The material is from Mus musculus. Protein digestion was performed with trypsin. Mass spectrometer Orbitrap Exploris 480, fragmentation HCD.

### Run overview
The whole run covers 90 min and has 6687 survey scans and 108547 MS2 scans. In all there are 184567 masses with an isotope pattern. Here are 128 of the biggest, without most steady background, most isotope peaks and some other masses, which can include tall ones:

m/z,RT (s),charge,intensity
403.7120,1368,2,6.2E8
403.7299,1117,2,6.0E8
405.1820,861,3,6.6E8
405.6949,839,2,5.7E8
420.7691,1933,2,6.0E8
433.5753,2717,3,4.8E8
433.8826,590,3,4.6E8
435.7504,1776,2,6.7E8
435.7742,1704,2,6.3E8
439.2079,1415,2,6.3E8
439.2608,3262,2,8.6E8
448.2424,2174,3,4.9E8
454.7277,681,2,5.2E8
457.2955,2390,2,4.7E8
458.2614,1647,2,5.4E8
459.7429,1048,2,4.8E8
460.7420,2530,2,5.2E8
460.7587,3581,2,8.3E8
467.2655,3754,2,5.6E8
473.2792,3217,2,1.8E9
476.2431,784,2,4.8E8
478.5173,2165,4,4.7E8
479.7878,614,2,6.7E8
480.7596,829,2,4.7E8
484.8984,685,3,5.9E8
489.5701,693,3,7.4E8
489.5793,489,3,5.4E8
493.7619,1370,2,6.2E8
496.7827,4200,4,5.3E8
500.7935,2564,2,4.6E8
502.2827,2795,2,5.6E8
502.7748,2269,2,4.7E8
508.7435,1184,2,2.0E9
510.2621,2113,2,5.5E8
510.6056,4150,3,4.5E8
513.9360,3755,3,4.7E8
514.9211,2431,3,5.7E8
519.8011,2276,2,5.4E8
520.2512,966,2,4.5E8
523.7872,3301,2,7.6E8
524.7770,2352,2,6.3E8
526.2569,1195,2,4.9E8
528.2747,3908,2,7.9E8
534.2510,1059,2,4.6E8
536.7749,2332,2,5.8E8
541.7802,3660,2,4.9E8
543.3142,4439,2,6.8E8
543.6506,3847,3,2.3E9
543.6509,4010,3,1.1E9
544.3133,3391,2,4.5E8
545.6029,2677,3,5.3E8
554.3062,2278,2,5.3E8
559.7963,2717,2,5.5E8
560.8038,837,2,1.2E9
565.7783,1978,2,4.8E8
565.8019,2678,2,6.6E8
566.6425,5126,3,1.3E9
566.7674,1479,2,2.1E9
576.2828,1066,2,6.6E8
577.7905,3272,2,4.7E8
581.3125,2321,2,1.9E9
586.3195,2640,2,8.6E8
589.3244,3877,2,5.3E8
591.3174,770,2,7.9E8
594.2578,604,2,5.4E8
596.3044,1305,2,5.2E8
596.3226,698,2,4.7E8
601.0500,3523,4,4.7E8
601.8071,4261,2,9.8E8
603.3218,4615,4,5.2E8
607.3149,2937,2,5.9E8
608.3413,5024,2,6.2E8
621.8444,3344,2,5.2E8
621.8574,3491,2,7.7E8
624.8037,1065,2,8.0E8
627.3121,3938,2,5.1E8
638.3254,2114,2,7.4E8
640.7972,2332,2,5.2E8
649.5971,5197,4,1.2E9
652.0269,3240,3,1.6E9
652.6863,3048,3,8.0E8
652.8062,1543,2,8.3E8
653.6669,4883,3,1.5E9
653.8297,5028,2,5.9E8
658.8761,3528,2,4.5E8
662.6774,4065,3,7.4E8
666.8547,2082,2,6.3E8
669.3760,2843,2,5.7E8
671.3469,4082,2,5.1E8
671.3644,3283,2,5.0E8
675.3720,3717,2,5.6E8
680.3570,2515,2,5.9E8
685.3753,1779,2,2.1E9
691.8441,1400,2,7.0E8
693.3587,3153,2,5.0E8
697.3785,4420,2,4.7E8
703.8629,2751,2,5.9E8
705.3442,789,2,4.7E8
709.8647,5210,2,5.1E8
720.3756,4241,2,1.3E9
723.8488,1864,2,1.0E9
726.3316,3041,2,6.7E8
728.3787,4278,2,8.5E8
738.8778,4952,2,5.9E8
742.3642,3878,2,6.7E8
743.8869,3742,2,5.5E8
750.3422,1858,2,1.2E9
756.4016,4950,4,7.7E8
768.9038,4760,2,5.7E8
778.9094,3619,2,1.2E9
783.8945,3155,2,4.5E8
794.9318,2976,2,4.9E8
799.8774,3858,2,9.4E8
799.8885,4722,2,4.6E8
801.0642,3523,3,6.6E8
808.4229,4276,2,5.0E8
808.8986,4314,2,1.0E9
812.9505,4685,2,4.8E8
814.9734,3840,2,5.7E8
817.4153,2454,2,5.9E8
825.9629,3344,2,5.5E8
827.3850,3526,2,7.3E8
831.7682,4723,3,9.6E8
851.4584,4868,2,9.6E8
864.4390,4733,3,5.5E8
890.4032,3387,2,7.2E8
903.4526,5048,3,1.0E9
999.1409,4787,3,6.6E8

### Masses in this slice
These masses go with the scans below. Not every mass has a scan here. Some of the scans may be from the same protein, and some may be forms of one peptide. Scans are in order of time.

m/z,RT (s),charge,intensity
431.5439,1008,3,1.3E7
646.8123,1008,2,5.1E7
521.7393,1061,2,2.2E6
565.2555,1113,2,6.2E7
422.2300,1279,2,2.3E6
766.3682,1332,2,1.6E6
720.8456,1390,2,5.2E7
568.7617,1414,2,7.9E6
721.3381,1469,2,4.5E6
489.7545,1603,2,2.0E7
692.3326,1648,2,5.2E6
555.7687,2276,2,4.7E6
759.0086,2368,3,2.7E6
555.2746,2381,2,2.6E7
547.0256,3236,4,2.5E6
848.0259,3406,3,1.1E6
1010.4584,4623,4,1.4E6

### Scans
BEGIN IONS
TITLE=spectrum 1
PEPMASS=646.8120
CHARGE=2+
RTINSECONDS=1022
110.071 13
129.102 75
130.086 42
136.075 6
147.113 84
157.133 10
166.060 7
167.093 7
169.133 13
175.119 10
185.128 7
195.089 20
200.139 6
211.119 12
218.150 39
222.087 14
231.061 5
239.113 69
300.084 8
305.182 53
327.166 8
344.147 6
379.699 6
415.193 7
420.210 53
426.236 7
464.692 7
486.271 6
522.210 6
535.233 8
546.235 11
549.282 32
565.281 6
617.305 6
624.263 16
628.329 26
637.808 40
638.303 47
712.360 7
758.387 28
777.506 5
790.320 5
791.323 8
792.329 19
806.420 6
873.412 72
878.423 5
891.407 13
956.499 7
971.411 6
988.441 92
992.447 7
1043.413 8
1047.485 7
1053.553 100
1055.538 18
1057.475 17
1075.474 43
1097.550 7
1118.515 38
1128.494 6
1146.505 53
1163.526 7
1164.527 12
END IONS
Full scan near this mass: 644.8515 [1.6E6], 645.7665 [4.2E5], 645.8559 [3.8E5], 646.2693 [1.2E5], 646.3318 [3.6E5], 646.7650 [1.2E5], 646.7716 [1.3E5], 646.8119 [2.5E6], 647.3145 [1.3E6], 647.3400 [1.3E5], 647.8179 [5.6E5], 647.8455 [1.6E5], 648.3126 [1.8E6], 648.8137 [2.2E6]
Proposed peptide: REEMVLDDSAK (0.99)
Source protein: Sarcoplasmic/endoplasmic reticulum calcium ATPase 1 (Atp2a1, Q8R429)
Assigned peaks: 129.102: y1-H2O, 130.086: y1-NH3, 147.113: y1, 200.139: y2-H2O, 218.150: y2, 231.061: internal DD, 305.182: y3, 344.147: internal LDD, 379.699: b6++, 415.193: b3, 420.210: y4, 535.233: y5, 546.235: b4, 637.808: precursor-H2O++, 638.303: precursor-NH3++, 758.387: b6, 873.412: b7, 878.423: y8, 971.411: b8-NH3, 988.441: b8, 1047.485: a9, 1075.474: b9, 1118.515: y10-H2O, 1128.494: b10-H2O, 1146.505: b10

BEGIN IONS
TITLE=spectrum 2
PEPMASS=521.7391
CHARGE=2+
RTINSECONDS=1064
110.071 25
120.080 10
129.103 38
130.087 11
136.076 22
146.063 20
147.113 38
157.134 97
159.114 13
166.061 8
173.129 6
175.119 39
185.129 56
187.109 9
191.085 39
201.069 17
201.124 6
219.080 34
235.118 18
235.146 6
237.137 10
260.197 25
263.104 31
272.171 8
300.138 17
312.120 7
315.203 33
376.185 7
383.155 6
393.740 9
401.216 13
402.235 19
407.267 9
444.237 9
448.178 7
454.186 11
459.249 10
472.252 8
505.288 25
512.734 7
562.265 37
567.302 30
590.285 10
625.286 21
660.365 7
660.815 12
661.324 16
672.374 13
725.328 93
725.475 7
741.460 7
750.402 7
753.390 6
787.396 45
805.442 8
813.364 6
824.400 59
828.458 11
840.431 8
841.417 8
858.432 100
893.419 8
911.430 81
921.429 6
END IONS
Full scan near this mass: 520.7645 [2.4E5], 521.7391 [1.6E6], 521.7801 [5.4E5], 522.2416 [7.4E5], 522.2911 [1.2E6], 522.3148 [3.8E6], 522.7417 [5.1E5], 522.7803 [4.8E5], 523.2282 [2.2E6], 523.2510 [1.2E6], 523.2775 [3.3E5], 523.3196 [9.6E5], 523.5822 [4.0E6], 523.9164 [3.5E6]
Proposed peptide: MSVYC[+57.0215]SPAK (0.99)
Source protein: Sarcoplasmic/endoplasmic reticulum calcium ATPase 1 (Atp2a1, Q8R429)
Assigned peaks: 129.103: y1-H2O, 130.087: y1-NH3, 136.076: immonium Y, 147.113: y1, 191.085: a2, 201.069: b2-H2O, 201.124: y2-NH3, 219.080: b2, 300.138: b3-H2O, 315.203: y3, 402.235: y4, 512.734: precursor-H2O++, 562.265: y5, 725.328: y6, 824.400: y7, 893.419: y8-H2O, 911.430: y8

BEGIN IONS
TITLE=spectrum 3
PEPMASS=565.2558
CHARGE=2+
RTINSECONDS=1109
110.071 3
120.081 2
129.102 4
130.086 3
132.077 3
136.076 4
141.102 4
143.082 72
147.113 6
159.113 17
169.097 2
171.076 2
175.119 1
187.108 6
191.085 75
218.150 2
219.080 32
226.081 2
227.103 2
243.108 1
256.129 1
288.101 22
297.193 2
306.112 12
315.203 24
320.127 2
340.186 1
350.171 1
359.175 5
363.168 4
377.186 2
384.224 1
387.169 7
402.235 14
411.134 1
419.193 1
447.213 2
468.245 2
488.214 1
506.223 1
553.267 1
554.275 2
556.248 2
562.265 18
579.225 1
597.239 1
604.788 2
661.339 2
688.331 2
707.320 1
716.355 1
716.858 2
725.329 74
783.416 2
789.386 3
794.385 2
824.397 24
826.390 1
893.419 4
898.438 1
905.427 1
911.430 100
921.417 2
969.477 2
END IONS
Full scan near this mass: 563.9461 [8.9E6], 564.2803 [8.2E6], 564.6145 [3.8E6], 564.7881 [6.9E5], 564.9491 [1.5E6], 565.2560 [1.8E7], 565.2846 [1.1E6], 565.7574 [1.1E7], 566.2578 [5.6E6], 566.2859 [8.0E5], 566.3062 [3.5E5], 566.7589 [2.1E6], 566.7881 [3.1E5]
Compared with scan 2, this peptide measures about 87.03 Da heavier. Shared peaks include that scan's y1, y3, y4, y5, y6, y7 and y8. Shifted by that mass: scan 2's b2 to 306.112 (b3 here).
Proposed peptide: SMSVYC[+57.0215]SPAK (0.99)
Source protein: Sarcoplasmic/endoplasmic reticulum calcium ATPase 1 (Atp2a1, Q8R429)
Assigned peaks: 129.102: y1-H2O, 130.086: y1-NH3, 136.076: immonium Y, 141.102: internal PA-CO, 147.113: y1, 159.113: internal SV-CO, 169.097: internal PA, 187.108: internal SV, 191.085: a2, 218.150: y2, 219.080: b2, 256.129: internal SPA, 288.101: b3-H2O, 297.193: y3-H2O, 306.112: b3, 315.203: y3, 350.171: internal SVY, 363.168: y6++, 384.224: y4-H2O, 387.169: b4-H2O, 402.235: y4, 411.134: internal YC[+57.0215]S, 447.213: y8-H2O++, 556.248: precursor-H2O++, 562.265: y5, 707.320: y6-H2O, 725.329: y6, 824.397: y7, 893.419: y8-H2O, 911.430: y8

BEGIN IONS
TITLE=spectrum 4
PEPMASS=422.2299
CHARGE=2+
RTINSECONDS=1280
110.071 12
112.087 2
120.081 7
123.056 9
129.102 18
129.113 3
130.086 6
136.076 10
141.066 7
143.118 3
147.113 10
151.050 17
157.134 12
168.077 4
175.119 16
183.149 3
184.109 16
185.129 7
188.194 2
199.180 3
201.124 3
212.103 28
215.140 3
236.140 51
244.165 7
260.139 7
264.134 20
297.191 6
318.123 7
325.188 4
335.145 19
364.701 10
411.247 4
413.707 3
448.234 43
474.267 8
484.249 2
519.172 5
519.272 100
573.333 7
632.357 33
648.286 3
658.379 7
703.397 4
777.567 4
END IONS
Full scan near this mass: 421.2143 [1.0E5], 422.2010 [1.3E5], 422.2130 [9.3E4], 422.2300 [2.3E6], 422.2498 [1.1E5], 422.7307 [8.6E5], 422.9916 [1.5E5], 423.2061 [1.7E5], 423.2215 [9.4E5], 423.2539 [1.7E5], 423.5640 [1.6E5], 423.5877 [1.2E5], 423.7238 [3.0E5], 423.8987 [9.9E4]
Proposed peptide: GT[-18.0106]AIAIC[+57.0215]R (0.90)
Source protein: Sarcoplasmic/endoplasmic reticulum calcium ATPase 1 (Atp2a1, Q8R429)
Assigned peaks: 112.087: immonium R-NH3, 123.056: b2-H2O, 129.113: immonium R, 141.066: b2, 157.134: internal AI-CO, 175.119: y1, 184.109: a3, 185.129: internal AI, 212.103: b3, 260.139: y4++, 297.191: a4, 318.123: y2-NH3, 325.188: b4, 335.145: y2, 448.234: y3, 519.272: y4, 632.357: y5, 703.397: y6

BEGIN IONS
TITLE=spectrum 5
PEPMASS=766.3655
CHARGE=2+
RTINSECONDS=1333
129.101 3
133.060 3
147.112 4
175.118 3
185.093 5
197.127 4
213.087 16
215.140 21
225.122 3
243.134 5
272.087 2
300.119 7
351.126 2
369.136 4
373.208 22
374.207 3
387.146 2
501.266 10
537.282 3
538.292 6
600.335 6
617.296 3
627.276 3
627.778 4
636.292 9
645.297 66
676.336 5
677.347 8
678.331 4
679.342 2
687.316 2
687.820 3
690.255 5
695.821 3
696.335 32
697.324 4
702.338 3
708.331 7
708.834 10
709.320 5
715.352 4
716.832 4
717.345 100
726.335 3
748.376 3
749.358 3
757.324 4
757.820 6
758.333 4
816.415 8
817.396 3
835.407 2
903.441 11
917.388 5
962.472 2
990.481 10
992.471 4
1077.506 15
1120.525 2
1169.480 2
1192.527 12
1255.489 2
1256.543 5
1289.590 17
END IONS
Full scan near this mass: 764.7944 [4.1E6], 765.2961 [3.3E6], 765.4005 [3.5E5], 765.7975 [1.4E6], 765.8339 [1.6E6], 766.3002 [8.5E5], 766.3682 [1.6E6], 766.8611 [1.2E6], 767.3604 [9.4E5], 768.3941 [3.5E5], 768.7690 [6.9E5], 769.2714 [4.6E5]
Proposed peptide: ELPDSSSTDVGAPEK (0.90)
Source protein: A-kinase anchor protein 13 (Akap13, E9Q394)
Assigned peaks: 129.101: y1-H2O, 147.112: y1, 185.093: internal PD-CO, 213.087: internal PD, 215.140: a2, 225.122: b2-H2O, 243.134: b2, 300.119: internal PDS, 373.208: y3, 501.266: y5, 600.335: y6, 636.292: y13-H2O++, 645.297: y13++, 715.352: y7, 816.415: y8, 903.441: y9, 990.481: y10, 1077.506: y11, 1192.527: y12, 1289.590: y13

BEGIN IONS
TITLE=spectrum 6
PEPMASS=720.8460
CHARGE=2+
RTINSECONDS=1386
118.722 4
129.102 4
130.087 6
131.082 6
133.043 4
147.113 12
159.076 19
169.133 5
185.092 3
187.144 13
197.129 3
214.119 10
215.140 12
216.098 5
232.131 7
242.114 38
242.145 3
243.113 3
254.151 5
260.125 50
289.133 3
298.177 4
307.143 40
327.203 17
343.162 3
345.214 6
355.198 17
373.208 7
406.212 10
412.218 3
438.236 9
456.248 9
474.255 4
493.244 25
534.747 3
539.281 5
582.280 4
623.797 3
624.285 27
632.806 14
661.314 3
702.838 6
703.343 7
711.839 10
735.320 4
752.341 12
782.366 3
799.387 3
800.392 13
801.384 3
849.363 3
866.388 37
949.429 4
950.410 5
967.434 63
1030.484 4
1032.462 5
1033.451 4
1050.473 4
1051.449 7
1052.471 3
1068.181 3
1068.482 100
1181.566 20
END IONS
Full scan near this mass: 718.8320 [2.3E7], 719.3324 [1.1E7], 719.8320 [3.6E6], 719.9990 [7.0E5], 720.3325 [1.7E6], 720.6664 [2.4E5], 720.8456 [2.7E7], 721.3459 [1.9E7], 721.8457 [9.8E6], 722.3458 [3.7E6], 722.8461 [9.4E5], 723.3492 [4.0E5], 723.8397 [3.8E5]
Proposed peptide: TGTLTTNQMSVC[+57.0215]K (0.99)
Source protein: Sarcoplasmic/endoplasmic reticulum calcium ATPase 1 (Atp2a1, Q8R429)
Assigned peaks: 129.102: y1-H2O, 130.087: y1-NH3, 131.082: a2, 133.043: immonium C(cam), 147.113: y1, 159.076: b2, 187.144: internal TL-CO, 197.129: internal TL-H2O, 215.140: internal TL, 216.098: internal TN, 232.131: a3, 242.114: b3-H2O, 260.125: b3, 289.133: y2-H2O, 307.143: y2, 345.214: a4, 355.198: b4-H2O, 373.208: b4, 406.212: y3, 456.248: b5-H2O, 474.255: b5, 493.244: y4, 534.747: y9++, 582.280: y10-H2O++, 624.285: y5, 632.806: y11-H2O++, 661.314: y12-H2O++, 711.839: precursor-H2O++, 735.320: y6-NH3, 752.341: y6, 799.387: b8-H2O, 849.363: y7-NH3, 866.388: y7, 949.429: y8-H2O, 950.410: y8-NH3, 967.434: y8, 1050.473: y9-H2O, 1051.449: y9-NH3, 1068.482: y9, 1181.566: y10

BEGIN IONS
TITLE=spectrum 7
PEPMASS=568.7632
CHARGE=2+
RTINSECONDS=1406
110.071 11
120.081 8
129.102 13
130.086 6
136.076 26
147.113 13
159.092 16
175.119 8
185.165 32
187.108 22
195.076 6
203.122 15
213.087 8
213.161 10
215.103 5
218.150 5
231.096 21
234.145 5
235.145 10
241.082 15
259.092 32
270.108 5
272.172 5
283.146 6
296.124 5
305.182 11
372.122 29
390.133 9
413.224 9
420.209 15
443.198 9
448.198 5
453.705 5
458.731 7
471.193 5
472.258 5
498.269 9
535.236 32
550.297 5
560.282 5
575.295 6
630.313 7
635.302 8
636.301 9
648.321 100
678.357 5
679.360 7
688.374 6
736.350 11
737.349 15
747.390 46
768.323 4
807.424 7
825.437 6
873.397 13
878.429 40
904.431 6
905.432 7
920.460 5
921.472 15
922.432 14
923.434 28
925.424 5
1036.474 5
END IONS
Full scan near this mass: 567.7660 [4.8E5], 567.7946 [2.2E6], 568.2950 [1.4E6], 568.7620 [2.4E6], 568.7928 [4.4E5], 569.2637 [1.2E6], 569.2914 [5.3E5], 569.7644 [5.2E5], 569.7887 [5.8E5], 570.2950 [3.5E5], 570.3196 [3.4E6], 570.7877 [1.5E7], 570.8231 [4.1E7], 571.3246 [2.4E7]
Against scan 1, this peptide measures about 156.10 Da lighter. Recurring here: that scan's y1, y2, y3, y4, y5 and y8. Shifted by that mass: scan 1's b3 to 259.092 (b2 here), b4 to 390.133 (b3 here).
Proposed peptide: EEMVLDDSAK (0.99)
Source protein: Sarcoplasmic/endoplasmic reticulum calcium ATPase 1 (Atp2a1, Q8R429)
Assigned peaks: 129.102: y1-H2O, 130.086: y1-NH3, 147.113: y1, 185.165: internal VL-CO, 213.161: internal VL, 218.150: y2, 231.096: a2, 241.082: b2-H2O, 259.092: b2, 305.182: y3, 372.122: b3-H2O, 390.133: b3, 420.209: y4, 471.193: b4-H2O, 535.236: y5, 630.313: y6-H2O, 648.321: y6, 747.390: y7, 878.429: y8

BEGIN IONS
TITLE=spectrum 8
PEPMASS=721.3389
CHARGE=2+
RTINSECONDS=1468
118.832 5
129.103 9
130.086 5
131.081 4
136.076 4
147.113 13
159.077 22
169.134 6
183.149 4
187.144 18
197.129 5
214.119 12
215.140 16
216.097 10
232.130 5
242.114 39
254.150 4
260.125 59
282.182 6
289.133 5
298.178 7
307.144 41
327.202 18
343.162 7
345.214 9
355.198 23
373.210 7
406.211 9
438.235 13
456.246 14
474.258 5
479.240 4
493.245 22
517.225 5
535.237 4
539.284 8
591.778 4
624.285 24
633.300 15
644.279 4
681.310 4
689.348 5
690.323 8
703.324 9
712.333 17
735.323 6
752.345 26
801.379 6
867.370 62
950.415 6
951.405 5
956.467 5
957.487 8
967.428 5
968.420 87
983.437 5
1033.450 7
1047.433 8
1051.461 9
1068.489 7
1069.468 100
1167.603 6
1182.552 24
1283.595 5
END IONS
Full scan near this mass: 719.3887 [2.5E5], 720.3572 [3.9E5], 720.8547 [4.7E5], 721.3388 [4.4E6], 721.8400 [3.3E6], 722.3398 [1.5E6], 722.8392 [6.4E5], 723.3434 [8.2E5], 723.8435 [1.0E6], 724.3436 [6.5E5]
Relative to scan 6, this peptide measures about 0.99 Da heavier. Shared peaks include that scan's b4, b5, y1, y2, y3, y4, y5 and y6. Moved by the same mass, divided by the ion's charge: scan 6's y7 to 867.370, y8 to 968.420, y9 to 1069.468, y9++ to 535.237, y10 to 1182.552.
Proposed peptide: TGTLTTN[+0.9840]QMSVC[+57.0215]K (0.99)
Source protein: Sarcoplasmic/endoplasmic reticulum calcium ATPase 1 (Atp2a1, Q8R429)
Assigned peaks: 129.103: y1-H2O, 130.086: y1-NH3, 131.081: a2, 147.113: y1, 159.077: b2, 187.144: internal TL-CO, 197.129: internal TL-H2O, 215.140: internal TL, 232.130: a3, 242.114: b3-H2O, 260.125: b3, 289.133: y2-H2O, 307.144: y2, 345.214: a4, 355.198: b4-H2O, 373.210: b4, 406.211: y3, 456.246: b5-H2O, 474.258: b5, 493.245: y4, 535.237: y9++, 591.778: y10++, 624.285: y5, 633.300: y11-H2O++, 712.333: precursor-H2O++, 735.323: y6-NH3, 752.345: y6, 867.370: y7, 950.415: y8-H2O, 968.420: y8, 1051.461: y9-H2O, 1069.468: y9, 1182.552: y10, 1283.595: y11

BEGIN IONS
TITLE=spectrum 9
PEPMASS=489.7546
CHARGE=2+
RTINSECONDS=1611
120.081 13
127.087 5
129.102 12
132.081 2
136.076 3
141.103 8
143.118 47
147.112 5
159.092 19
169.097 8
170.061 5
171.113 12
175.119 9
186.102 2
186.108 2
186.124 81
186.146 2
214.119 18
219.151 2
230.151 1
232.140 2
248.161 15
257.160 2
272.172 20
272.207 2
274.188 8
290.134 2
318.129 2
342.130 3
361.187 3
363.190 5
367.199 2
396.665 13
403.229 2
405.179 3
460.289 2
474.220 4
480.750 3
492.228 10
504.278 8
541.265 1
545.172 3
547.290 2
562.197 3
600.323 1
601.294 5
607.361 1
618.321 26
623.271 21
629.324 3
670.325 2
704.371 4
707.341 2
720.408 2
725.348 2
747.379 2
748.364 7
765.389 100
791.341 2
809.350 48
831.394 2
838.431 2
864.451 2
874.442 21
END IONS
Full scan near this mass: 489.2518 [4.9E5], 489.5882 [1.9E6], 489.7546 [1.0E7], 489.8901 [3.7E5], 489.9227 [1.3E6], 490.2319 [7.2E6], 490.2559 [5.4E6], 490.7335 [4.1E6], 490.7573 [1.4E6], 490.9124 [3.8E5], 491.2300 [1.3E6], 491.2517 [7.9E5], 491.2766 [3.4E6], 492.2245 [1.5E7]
Proposed peptide: NVFNTEVR (0.99)
Source protein: Sarcoplasmic/endoplasmic reticulum calcium ATPase 1 (Atp2a1, Q8R429)
Assigned peaks: 120.081: immonium F, 175.119: y1, 186.124: a2, 214.119: b2, 257.160: y2-NH3, 274.188: y2, 361.187: b3, 403.229: y3, 480.750: precursor-H2O++, 504.278: y4, 601.294: y5-NH3, 618.321: y5, 747.379: y6-H2O, 748.364: y6-NH3, 765.389: y6, 864.451: y7

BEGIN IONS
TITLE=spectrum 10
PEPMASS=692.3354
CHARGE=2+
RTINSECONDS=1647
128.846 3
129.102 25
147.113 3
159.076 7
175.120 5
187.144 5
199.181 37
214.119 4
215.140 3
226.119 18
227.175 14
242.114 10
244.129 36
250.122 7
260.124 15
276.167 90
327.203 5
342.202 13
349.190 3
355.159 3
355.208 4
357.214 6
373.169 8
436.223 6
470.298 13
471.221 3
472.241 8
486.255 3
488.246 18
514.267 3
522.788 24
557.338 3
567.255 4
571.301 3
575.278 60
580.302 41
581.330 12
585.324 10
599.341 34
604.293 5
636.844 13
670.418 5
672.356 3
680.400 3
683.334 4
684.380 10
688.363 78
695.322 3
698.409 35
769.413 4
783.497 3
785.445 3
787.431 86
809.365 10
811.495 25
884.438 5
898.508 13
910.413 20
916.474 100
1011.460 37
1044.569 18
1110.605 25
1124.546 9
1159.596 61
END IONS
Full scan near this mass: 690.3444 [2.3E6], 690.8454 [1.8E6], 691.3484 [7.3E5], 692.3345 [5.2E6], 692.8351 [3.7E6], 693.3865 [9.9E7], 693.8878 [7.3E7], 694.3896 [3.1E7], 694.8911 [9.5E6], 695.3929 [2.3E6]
Relative to scan 6, this peptide measures about 57.02 Da lighter. Recurring here: scan 6's b2, b3 and y1. Shifted by that mass: scan 6's y2 to 250.122, y3 to 349.190, y4 to 436.223, y6 to 695.322, y7 to 809.365.
Proposed peptide: TGTLTTNQMSVCK (0.90)
Source protein: Sarcoplasmic/endoplasmic reticulum calcium ATPase 1 (Atp2a1, Q8R429)
Assigned peaks: 129.102: y1-H2O, 147.113: y1, 159.076: b2, 242.114: b3-H2O, 250.122: y2, 260.124: b3, 349.190: y3, 436.223: y4, 604.293: y11-H2O++, 683.334: precursor-H2O++, 695.322: y6, 809.365: y7, 910.413: y8, 1011.460: y9, 1124.546: y10

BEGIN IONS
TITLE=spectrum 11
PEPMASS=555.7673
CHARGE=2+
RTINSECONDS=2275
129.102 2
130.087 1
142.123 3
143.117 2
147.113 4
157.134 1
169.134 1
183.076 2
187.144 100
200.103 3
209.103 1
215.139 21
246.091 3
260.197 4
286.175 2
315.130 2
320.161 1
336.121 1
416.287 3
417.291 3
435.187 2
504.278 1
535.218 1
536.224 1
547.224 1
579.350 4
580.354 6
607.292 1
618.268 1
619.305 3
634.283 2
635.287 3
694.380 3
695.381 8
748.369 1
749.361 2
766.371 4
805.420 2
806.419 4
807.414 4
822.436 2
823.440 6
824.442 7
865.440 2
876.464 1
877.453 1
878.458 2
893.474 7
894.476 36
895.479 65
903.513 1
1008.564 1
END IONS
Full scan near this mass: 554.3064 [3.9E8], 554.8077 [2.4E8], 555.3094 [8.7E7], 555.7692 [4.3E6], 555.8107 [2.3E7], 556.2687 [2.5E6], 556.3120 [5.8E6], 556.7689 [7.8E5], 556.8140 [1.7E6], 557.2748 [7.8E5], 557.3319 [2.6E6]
Proposed peptide: MNVFN[+0.9840]TEVR (0.55)
Source protein: Sarcoplasmic/endoplasmic reticulum calcium ATPase 1 (Atp2a1, Q8R429), if the peptide is right
Assigned peaks: 246.091: b2, 504.278: y4, 619.305: y5, 748.369: y6-H2O, 766.371: y6, 865.440: y7

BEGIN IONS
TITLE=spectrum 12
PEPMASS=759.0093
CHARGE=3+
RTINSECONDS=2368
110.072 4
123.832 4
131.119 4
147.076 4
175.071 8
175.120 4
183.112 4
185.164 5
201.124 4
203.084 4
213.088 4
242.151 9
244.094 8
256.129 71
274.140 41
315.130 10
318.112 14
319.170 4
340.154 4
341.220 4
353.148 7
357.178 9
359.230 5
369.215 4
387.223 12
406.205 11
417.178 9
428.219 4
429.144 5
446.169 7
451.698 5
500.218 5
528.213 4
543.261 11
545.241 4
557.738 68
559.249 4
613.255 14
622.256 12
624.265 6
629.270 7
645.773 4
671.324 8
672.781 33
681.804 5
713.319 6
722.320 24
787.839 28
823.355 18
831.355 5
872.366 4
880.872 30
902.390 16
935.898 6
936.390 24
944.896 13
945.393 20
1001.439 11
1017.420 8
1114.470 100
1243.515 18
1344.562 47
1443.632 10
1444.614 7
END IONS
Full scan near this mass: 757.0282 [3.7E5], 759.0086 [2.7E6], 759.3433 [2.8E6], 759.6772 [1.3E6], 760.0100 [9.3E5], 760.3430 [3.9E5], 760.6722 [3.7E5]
Proposed peptide: SSVLQDAMVTEPDAC[+57.0215]QHSSGR (0.99)
Source protein: A-kinase anchor protein 13 (Akap13, E9Q394)
Assigned peaks: 110.072: immonium H, 147.076: a2, 175.071: b2, 175.120: y1, 183.112: internal VT-H2O, 201.124: internal VT, 203.084: internal AM, 213.088: internal PD, 242.151: internal LQ, 244.094: internal QD, 256.129: b3-H2O, 274.140: b3, 315.130: internal QDA, 318.112: internal DAM, 319.170: y3, 341.220: internal VLQ, 357.178: internal LQD, 359.230: a4, 369.215: b4-H2O, 387.223: b4, 406.205: y4, 417.178: internal DAMV, 446.169: internal QDAM, 451.698: y8++, 543.261: y5, 557.738: y10++, 613.255: y11-H2O++, 622.256: y11++, 671.324: y6, 672.781: y12++, 713.319: y13-H2O++, 722.320: y13++, 787.839: y14++, 823.355: y15++, 831.355: y7, 872.366: y16-NH3++, 880.872: y16++, 902.390: y8, 935.898: y17-H2O++, 936.390: y17-NH3++, 944.896: y17++, 945.393: y17++ iso1, 1001.439: y18++, 1017.420: y9, 1114.470: y10, 1243.515: y11, 1344.562: y12, 1443.632: y13

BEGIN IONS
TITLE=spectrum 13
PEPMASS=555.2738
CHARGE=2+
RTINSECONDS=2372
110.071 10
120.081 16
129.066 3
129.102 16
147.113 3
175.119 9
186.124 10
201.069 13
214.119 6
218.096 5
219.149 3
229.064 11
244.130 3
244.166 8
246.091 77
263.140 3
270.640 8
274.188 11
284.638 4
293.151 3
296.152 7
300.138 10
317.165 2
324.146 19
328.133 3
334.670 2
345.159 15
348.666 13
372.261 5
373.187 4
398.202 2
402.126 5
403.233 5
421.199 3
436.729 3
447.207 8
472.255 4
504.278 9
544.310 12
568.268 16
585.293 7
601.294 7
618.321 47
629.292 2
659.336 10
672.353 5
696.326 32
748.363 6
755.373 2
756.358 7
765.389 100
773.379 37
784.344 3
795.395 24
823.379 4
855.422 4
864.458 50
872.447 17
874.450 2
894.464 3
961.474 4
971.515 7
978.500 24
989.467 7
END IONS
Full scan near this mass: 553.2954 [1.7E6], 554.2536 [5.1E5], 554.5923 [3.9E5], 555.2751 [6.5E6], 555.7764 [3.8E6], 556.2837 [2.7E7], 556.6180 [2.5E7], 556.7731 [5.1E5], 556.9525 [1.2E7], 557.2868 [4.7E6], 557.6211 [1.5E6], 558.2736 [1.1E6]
Relative to scan 9, the neutral mass is about 131.04 Da heavier. The peaks in common include that scan's y1, y2, y3, y4, y5, y6 and y7. Shifted by that mass: scan 9's b2 to 345.159 (b3 here).
Proposed peptide: MNVFNTEVR (0.99)
Source protein: Sarcoplasmic/endoplasmic reticulum calcium ATPase 1 (Atp2a1, Q8R429)
Assigned peaks: 120.081: immonium F, 175.119: y1, 186.124: internal NV-CO, 214.119: internal NV, 218.096: a2, 229.064: b2-NH3, 244.130: y4-NH3++, 246.091: b2, 274.188: y2, 317.165: a3, 328.133: b3-NH3, 345.159: b3, 403.233: y3, 504.278: y4, 601.294: y5-NH3, 618.321: y5, 748.363: y6-NH3, 765.389: y6, 864.458: y7, 961.474: y8-NH3, 978.500: y8

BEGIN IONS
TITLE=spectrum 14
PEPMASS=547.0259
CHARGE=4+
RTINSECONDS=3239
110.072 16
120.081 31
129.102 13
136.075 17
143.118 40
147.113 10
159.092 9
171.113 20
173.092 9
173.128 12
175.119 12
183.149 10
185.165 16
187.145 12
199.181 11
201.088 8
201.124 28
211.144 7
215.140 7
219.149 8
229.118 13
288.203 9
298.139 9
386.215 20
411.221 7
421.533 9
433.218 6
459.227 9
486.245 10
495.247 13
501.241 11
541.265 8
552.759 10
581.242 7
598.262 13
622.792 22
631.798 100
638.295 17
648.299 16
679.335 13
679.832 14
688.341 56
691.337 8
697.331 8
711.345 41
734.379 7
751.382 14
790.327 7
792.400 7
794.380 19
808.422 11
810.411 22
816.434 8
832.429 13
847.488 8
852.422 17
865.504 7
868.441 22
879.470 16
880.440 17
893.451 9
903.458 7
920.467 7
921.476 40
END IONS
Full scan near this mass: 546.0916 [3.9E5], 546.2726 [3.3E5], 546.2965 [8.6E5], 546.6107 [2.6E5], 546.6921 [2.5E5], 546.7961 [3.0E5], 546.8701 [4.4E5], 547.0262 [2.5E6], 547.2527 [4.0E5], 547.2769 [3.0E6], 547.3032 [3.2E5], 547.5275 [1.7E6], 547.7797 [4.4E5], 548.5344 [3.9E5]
Proposed peptide: LPAEWNVLGTDHTLHDGGPR (0.99)
Source protein: A-kinase anchor protein 13 (Akap13, E9Q394)
Assigned peaks: 110.072: immonium H, 143.118: internal LG-CO, 159.092: immonium W, 171.113: internal LG, 173.092: internal AE-CO, 175.119: y1, 183.149: a2, 187.145: internal TL-CO, 201.088: internal AE, 211.144: b2, 215.140: internal TL, 298.139: internal PAE, 386.215: y4, 411.221: b4, 421.533: y12+++, 459.227: y13+++, 486.245: y9-H2O++, 495.247: y9++, 501.241: y5, 552.759: y10++, 598.262: internal PAEWN, 622.792: y12-H2O++, 631.798: y12++, 638.295: y6, 679.335: y13-H2O++, 679.832: y13-NH3++, 688.341: y13++, 691.337: y19+++, 697.331: internal PAEWNV, 711.345: b6, 751.382: y7, 792.400: b7-H2O, 810.411: b7, 852.422: y8

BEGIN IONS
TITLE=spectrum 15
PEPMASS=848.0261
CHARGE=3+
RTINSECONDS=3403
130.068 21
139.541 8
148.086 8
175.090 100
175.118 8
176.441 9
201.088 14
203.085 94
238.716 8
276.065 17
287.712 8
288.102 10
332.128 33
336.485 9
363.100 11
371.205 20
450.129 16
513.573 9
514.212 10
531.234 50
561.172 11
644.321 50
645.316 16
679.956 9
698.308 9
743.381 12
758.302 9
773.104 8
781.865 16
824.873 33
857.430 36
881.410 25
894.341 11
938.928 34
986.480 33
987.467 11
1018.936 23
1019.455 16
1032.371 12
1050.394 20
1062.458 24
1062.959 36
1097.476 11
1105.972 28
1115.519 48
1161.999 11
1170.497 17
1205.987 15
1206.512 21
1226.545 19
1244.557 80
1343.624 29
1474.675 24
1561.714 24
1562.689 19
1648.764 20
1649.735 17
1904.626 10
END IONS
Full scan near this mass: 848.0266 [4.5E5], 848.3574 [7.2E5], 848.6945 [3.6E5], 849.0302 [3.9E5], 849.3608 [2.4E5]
Proposed peptide: MAESSC[+57.0215]DLSSMVEEENVIC[+57.0215]SHK (0.99)
Source protein: A-kinase anchor protein 13 (Akap13, E9Q394)
Assigned peaks: 175.090: a2, 201.088: internal AE, 203.085: b2, 276.065: internal C[+57.0215]D, 332.128: b3, 363.100: internal SC[+57.0215]D, 371.205: y3, 450.129: internal SSC[+57.0215]D, 514.212: y4-NH3, 531.234: y4, 644.321: y5, 743.381: y6, 824.873: y14++, 857.430: y7, 881.410: y15++, 894.341: b8, 938.928: y16++, 986.480: y8, 1018.936: y17++, 1050.394: b10-H2O, 1062.458: y18++, 1062.959: y18++ iso1, 1097.476: y19-NH3++, 1105.972: y19++, 1115.519: y9, 1161.999: y20-NH3++, 1170.497: y20++, 1226.545: y10-H2O, 1244.557: y10, 1343.624: y11, 1474.675: y12, 1561.714: y13

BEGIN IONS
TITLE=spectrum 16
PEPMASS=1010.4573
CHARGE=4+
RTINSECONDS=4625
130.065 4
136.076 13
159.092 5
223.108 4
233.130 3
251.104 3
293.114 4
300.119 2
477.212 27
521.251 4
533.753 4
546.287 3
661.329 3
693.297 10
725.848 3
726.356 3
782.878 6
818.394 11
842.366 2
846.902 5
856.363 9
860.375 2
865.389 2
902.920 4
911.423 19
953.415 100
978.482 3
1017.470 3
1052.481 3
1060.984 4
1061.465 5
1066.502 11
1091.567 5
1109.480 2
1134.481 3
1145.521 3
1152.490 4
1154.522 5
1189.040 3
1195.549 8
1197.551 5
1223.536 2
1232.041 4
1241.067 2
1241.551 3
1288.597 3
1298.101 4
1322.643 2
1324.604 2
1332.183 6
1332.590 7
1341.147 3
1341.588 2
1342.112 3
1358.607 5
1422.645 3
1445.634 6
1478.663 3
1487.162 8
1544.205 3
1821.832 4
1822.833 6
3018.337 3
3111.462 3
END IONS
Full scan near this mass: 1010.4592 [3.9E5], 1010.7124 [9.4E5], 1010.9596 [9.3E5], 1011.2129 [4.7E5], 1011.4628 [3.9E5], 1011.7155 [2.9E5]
Proposed peptide: GYHELHQLLTEENAGEPDSWSSLSYEIPYGDC[+57.0215]SVR (0.99)
Source protein: A-kinase anchor protein 13 (Akap13, E9Q394)
Assigned peaks: 136.076: immonium Y, 159.092: immonium W, 223.108: internal SY-CO, 251.104: internal SY, 293.114: internal YE, 300.119: internal PDS, 477.212: y8++, 521.251: y4, 533.753: y9++, 546.287: b9++, 661.329: b11++, 693.297: y6, 725.848: b12++, 726.356: b12++ iso1, 782.878: b13++, 818.394: b14++, 846.902: b15++, 856.363: y7, 865.389: b7, 902.920: b16-NH3++, 911.423: b16++, 953.415: y8, 978.482: b8, 1017.470: b18++, 1052.481: b19-NH3++, 1060.984: b19++, 1066.502: y9, 1091.567: b9, 1109.480: y19++, 1145.521: b20-NH3++, 1189.040: b21-NH3++, 1195.549: y10, 1197.551: b21++, 1232.041: b22-H2O++, 1241.067: b22++, 1288.597: b23-H2O++, 1332.590: b24-NH3++, 1341.588: y11-NH3, 1358.607: y11, 1422.645: b25++, 1445.634: y12, 1478.663: b26-NH3++, 1487.162: b26++, 1821.832: b16, 1822.833: b16 iso1

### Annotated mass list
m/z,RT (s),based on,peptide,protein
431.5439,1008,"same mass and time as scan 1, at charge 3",REEMVLDDSAK,Atp2a1
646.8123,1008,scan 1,REEMVLDDSAK,Atp2a1
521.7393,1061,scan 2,MSVYC[+57.0215]SPAK,Atp2a1
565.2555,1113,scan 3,SMSVYC[+57.0215]SPAK,Atp2a1
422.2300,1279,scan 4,GT[-18.0106]AIAIC[+57.0215]R,Atp2a1
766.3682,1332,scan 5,ELPDSSSTDVGAPEK,Akap13
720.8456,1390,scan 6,TGTLTTNQMSVC[+57.0215]K,Atp2a1
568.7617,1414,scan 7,EEMVLDDSAK,Atp2a1
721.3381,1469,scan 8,TGTLTTN[+0.9840]QMSVC[+57.0215]K,Atp2a1
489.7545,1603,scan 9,NVFNTEVR,Atp2a1
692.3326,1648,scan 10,TGTLTTNQMSVCK,Atp2a1
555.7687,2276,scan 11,MNVFN[+0.9840]TEVR (uncertain),"Atp2a1, if the peptide is right"
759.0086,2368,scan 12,SSVLQDAMVTEPDAC[+57.0215]QHSSGR,Akap13
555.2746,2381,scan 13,MNVFNTEVR,Atp2a1
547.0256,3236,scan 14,LPAEWNVLGTDHTLHDGGPR,Akap13
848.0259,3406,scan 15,MAESSC[+57.0215]DLSSMVEEENVIC[+57.0215]SHK,Akap13
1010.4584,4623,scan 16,GYHELHQLLTEENAGEPDSWSSLSYEIPYGDC[+57.0215]SVR,Akap13

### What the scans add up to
- Scans 1, 2, 3, 4, 6, 7, 8, 9, 10 and 13: 8 peptides of Sarcoplasmic/endoplasmic reticulum calcium ATPase 1 (Atp2a1, Q8R429). These scans cover residues 353-365, 452-460, 493-502, 573-583 and 630-637 of its 994 residues. Scan 11 may belong here too.
- Scans 5, 12, 14, 15 and 16: 5 peptides of A-kinase anchor protein 13 (Akap13, E9Q394). These scans cover residues 145-164, 211-245, 349-370 and 442-477 of its 2776 residues.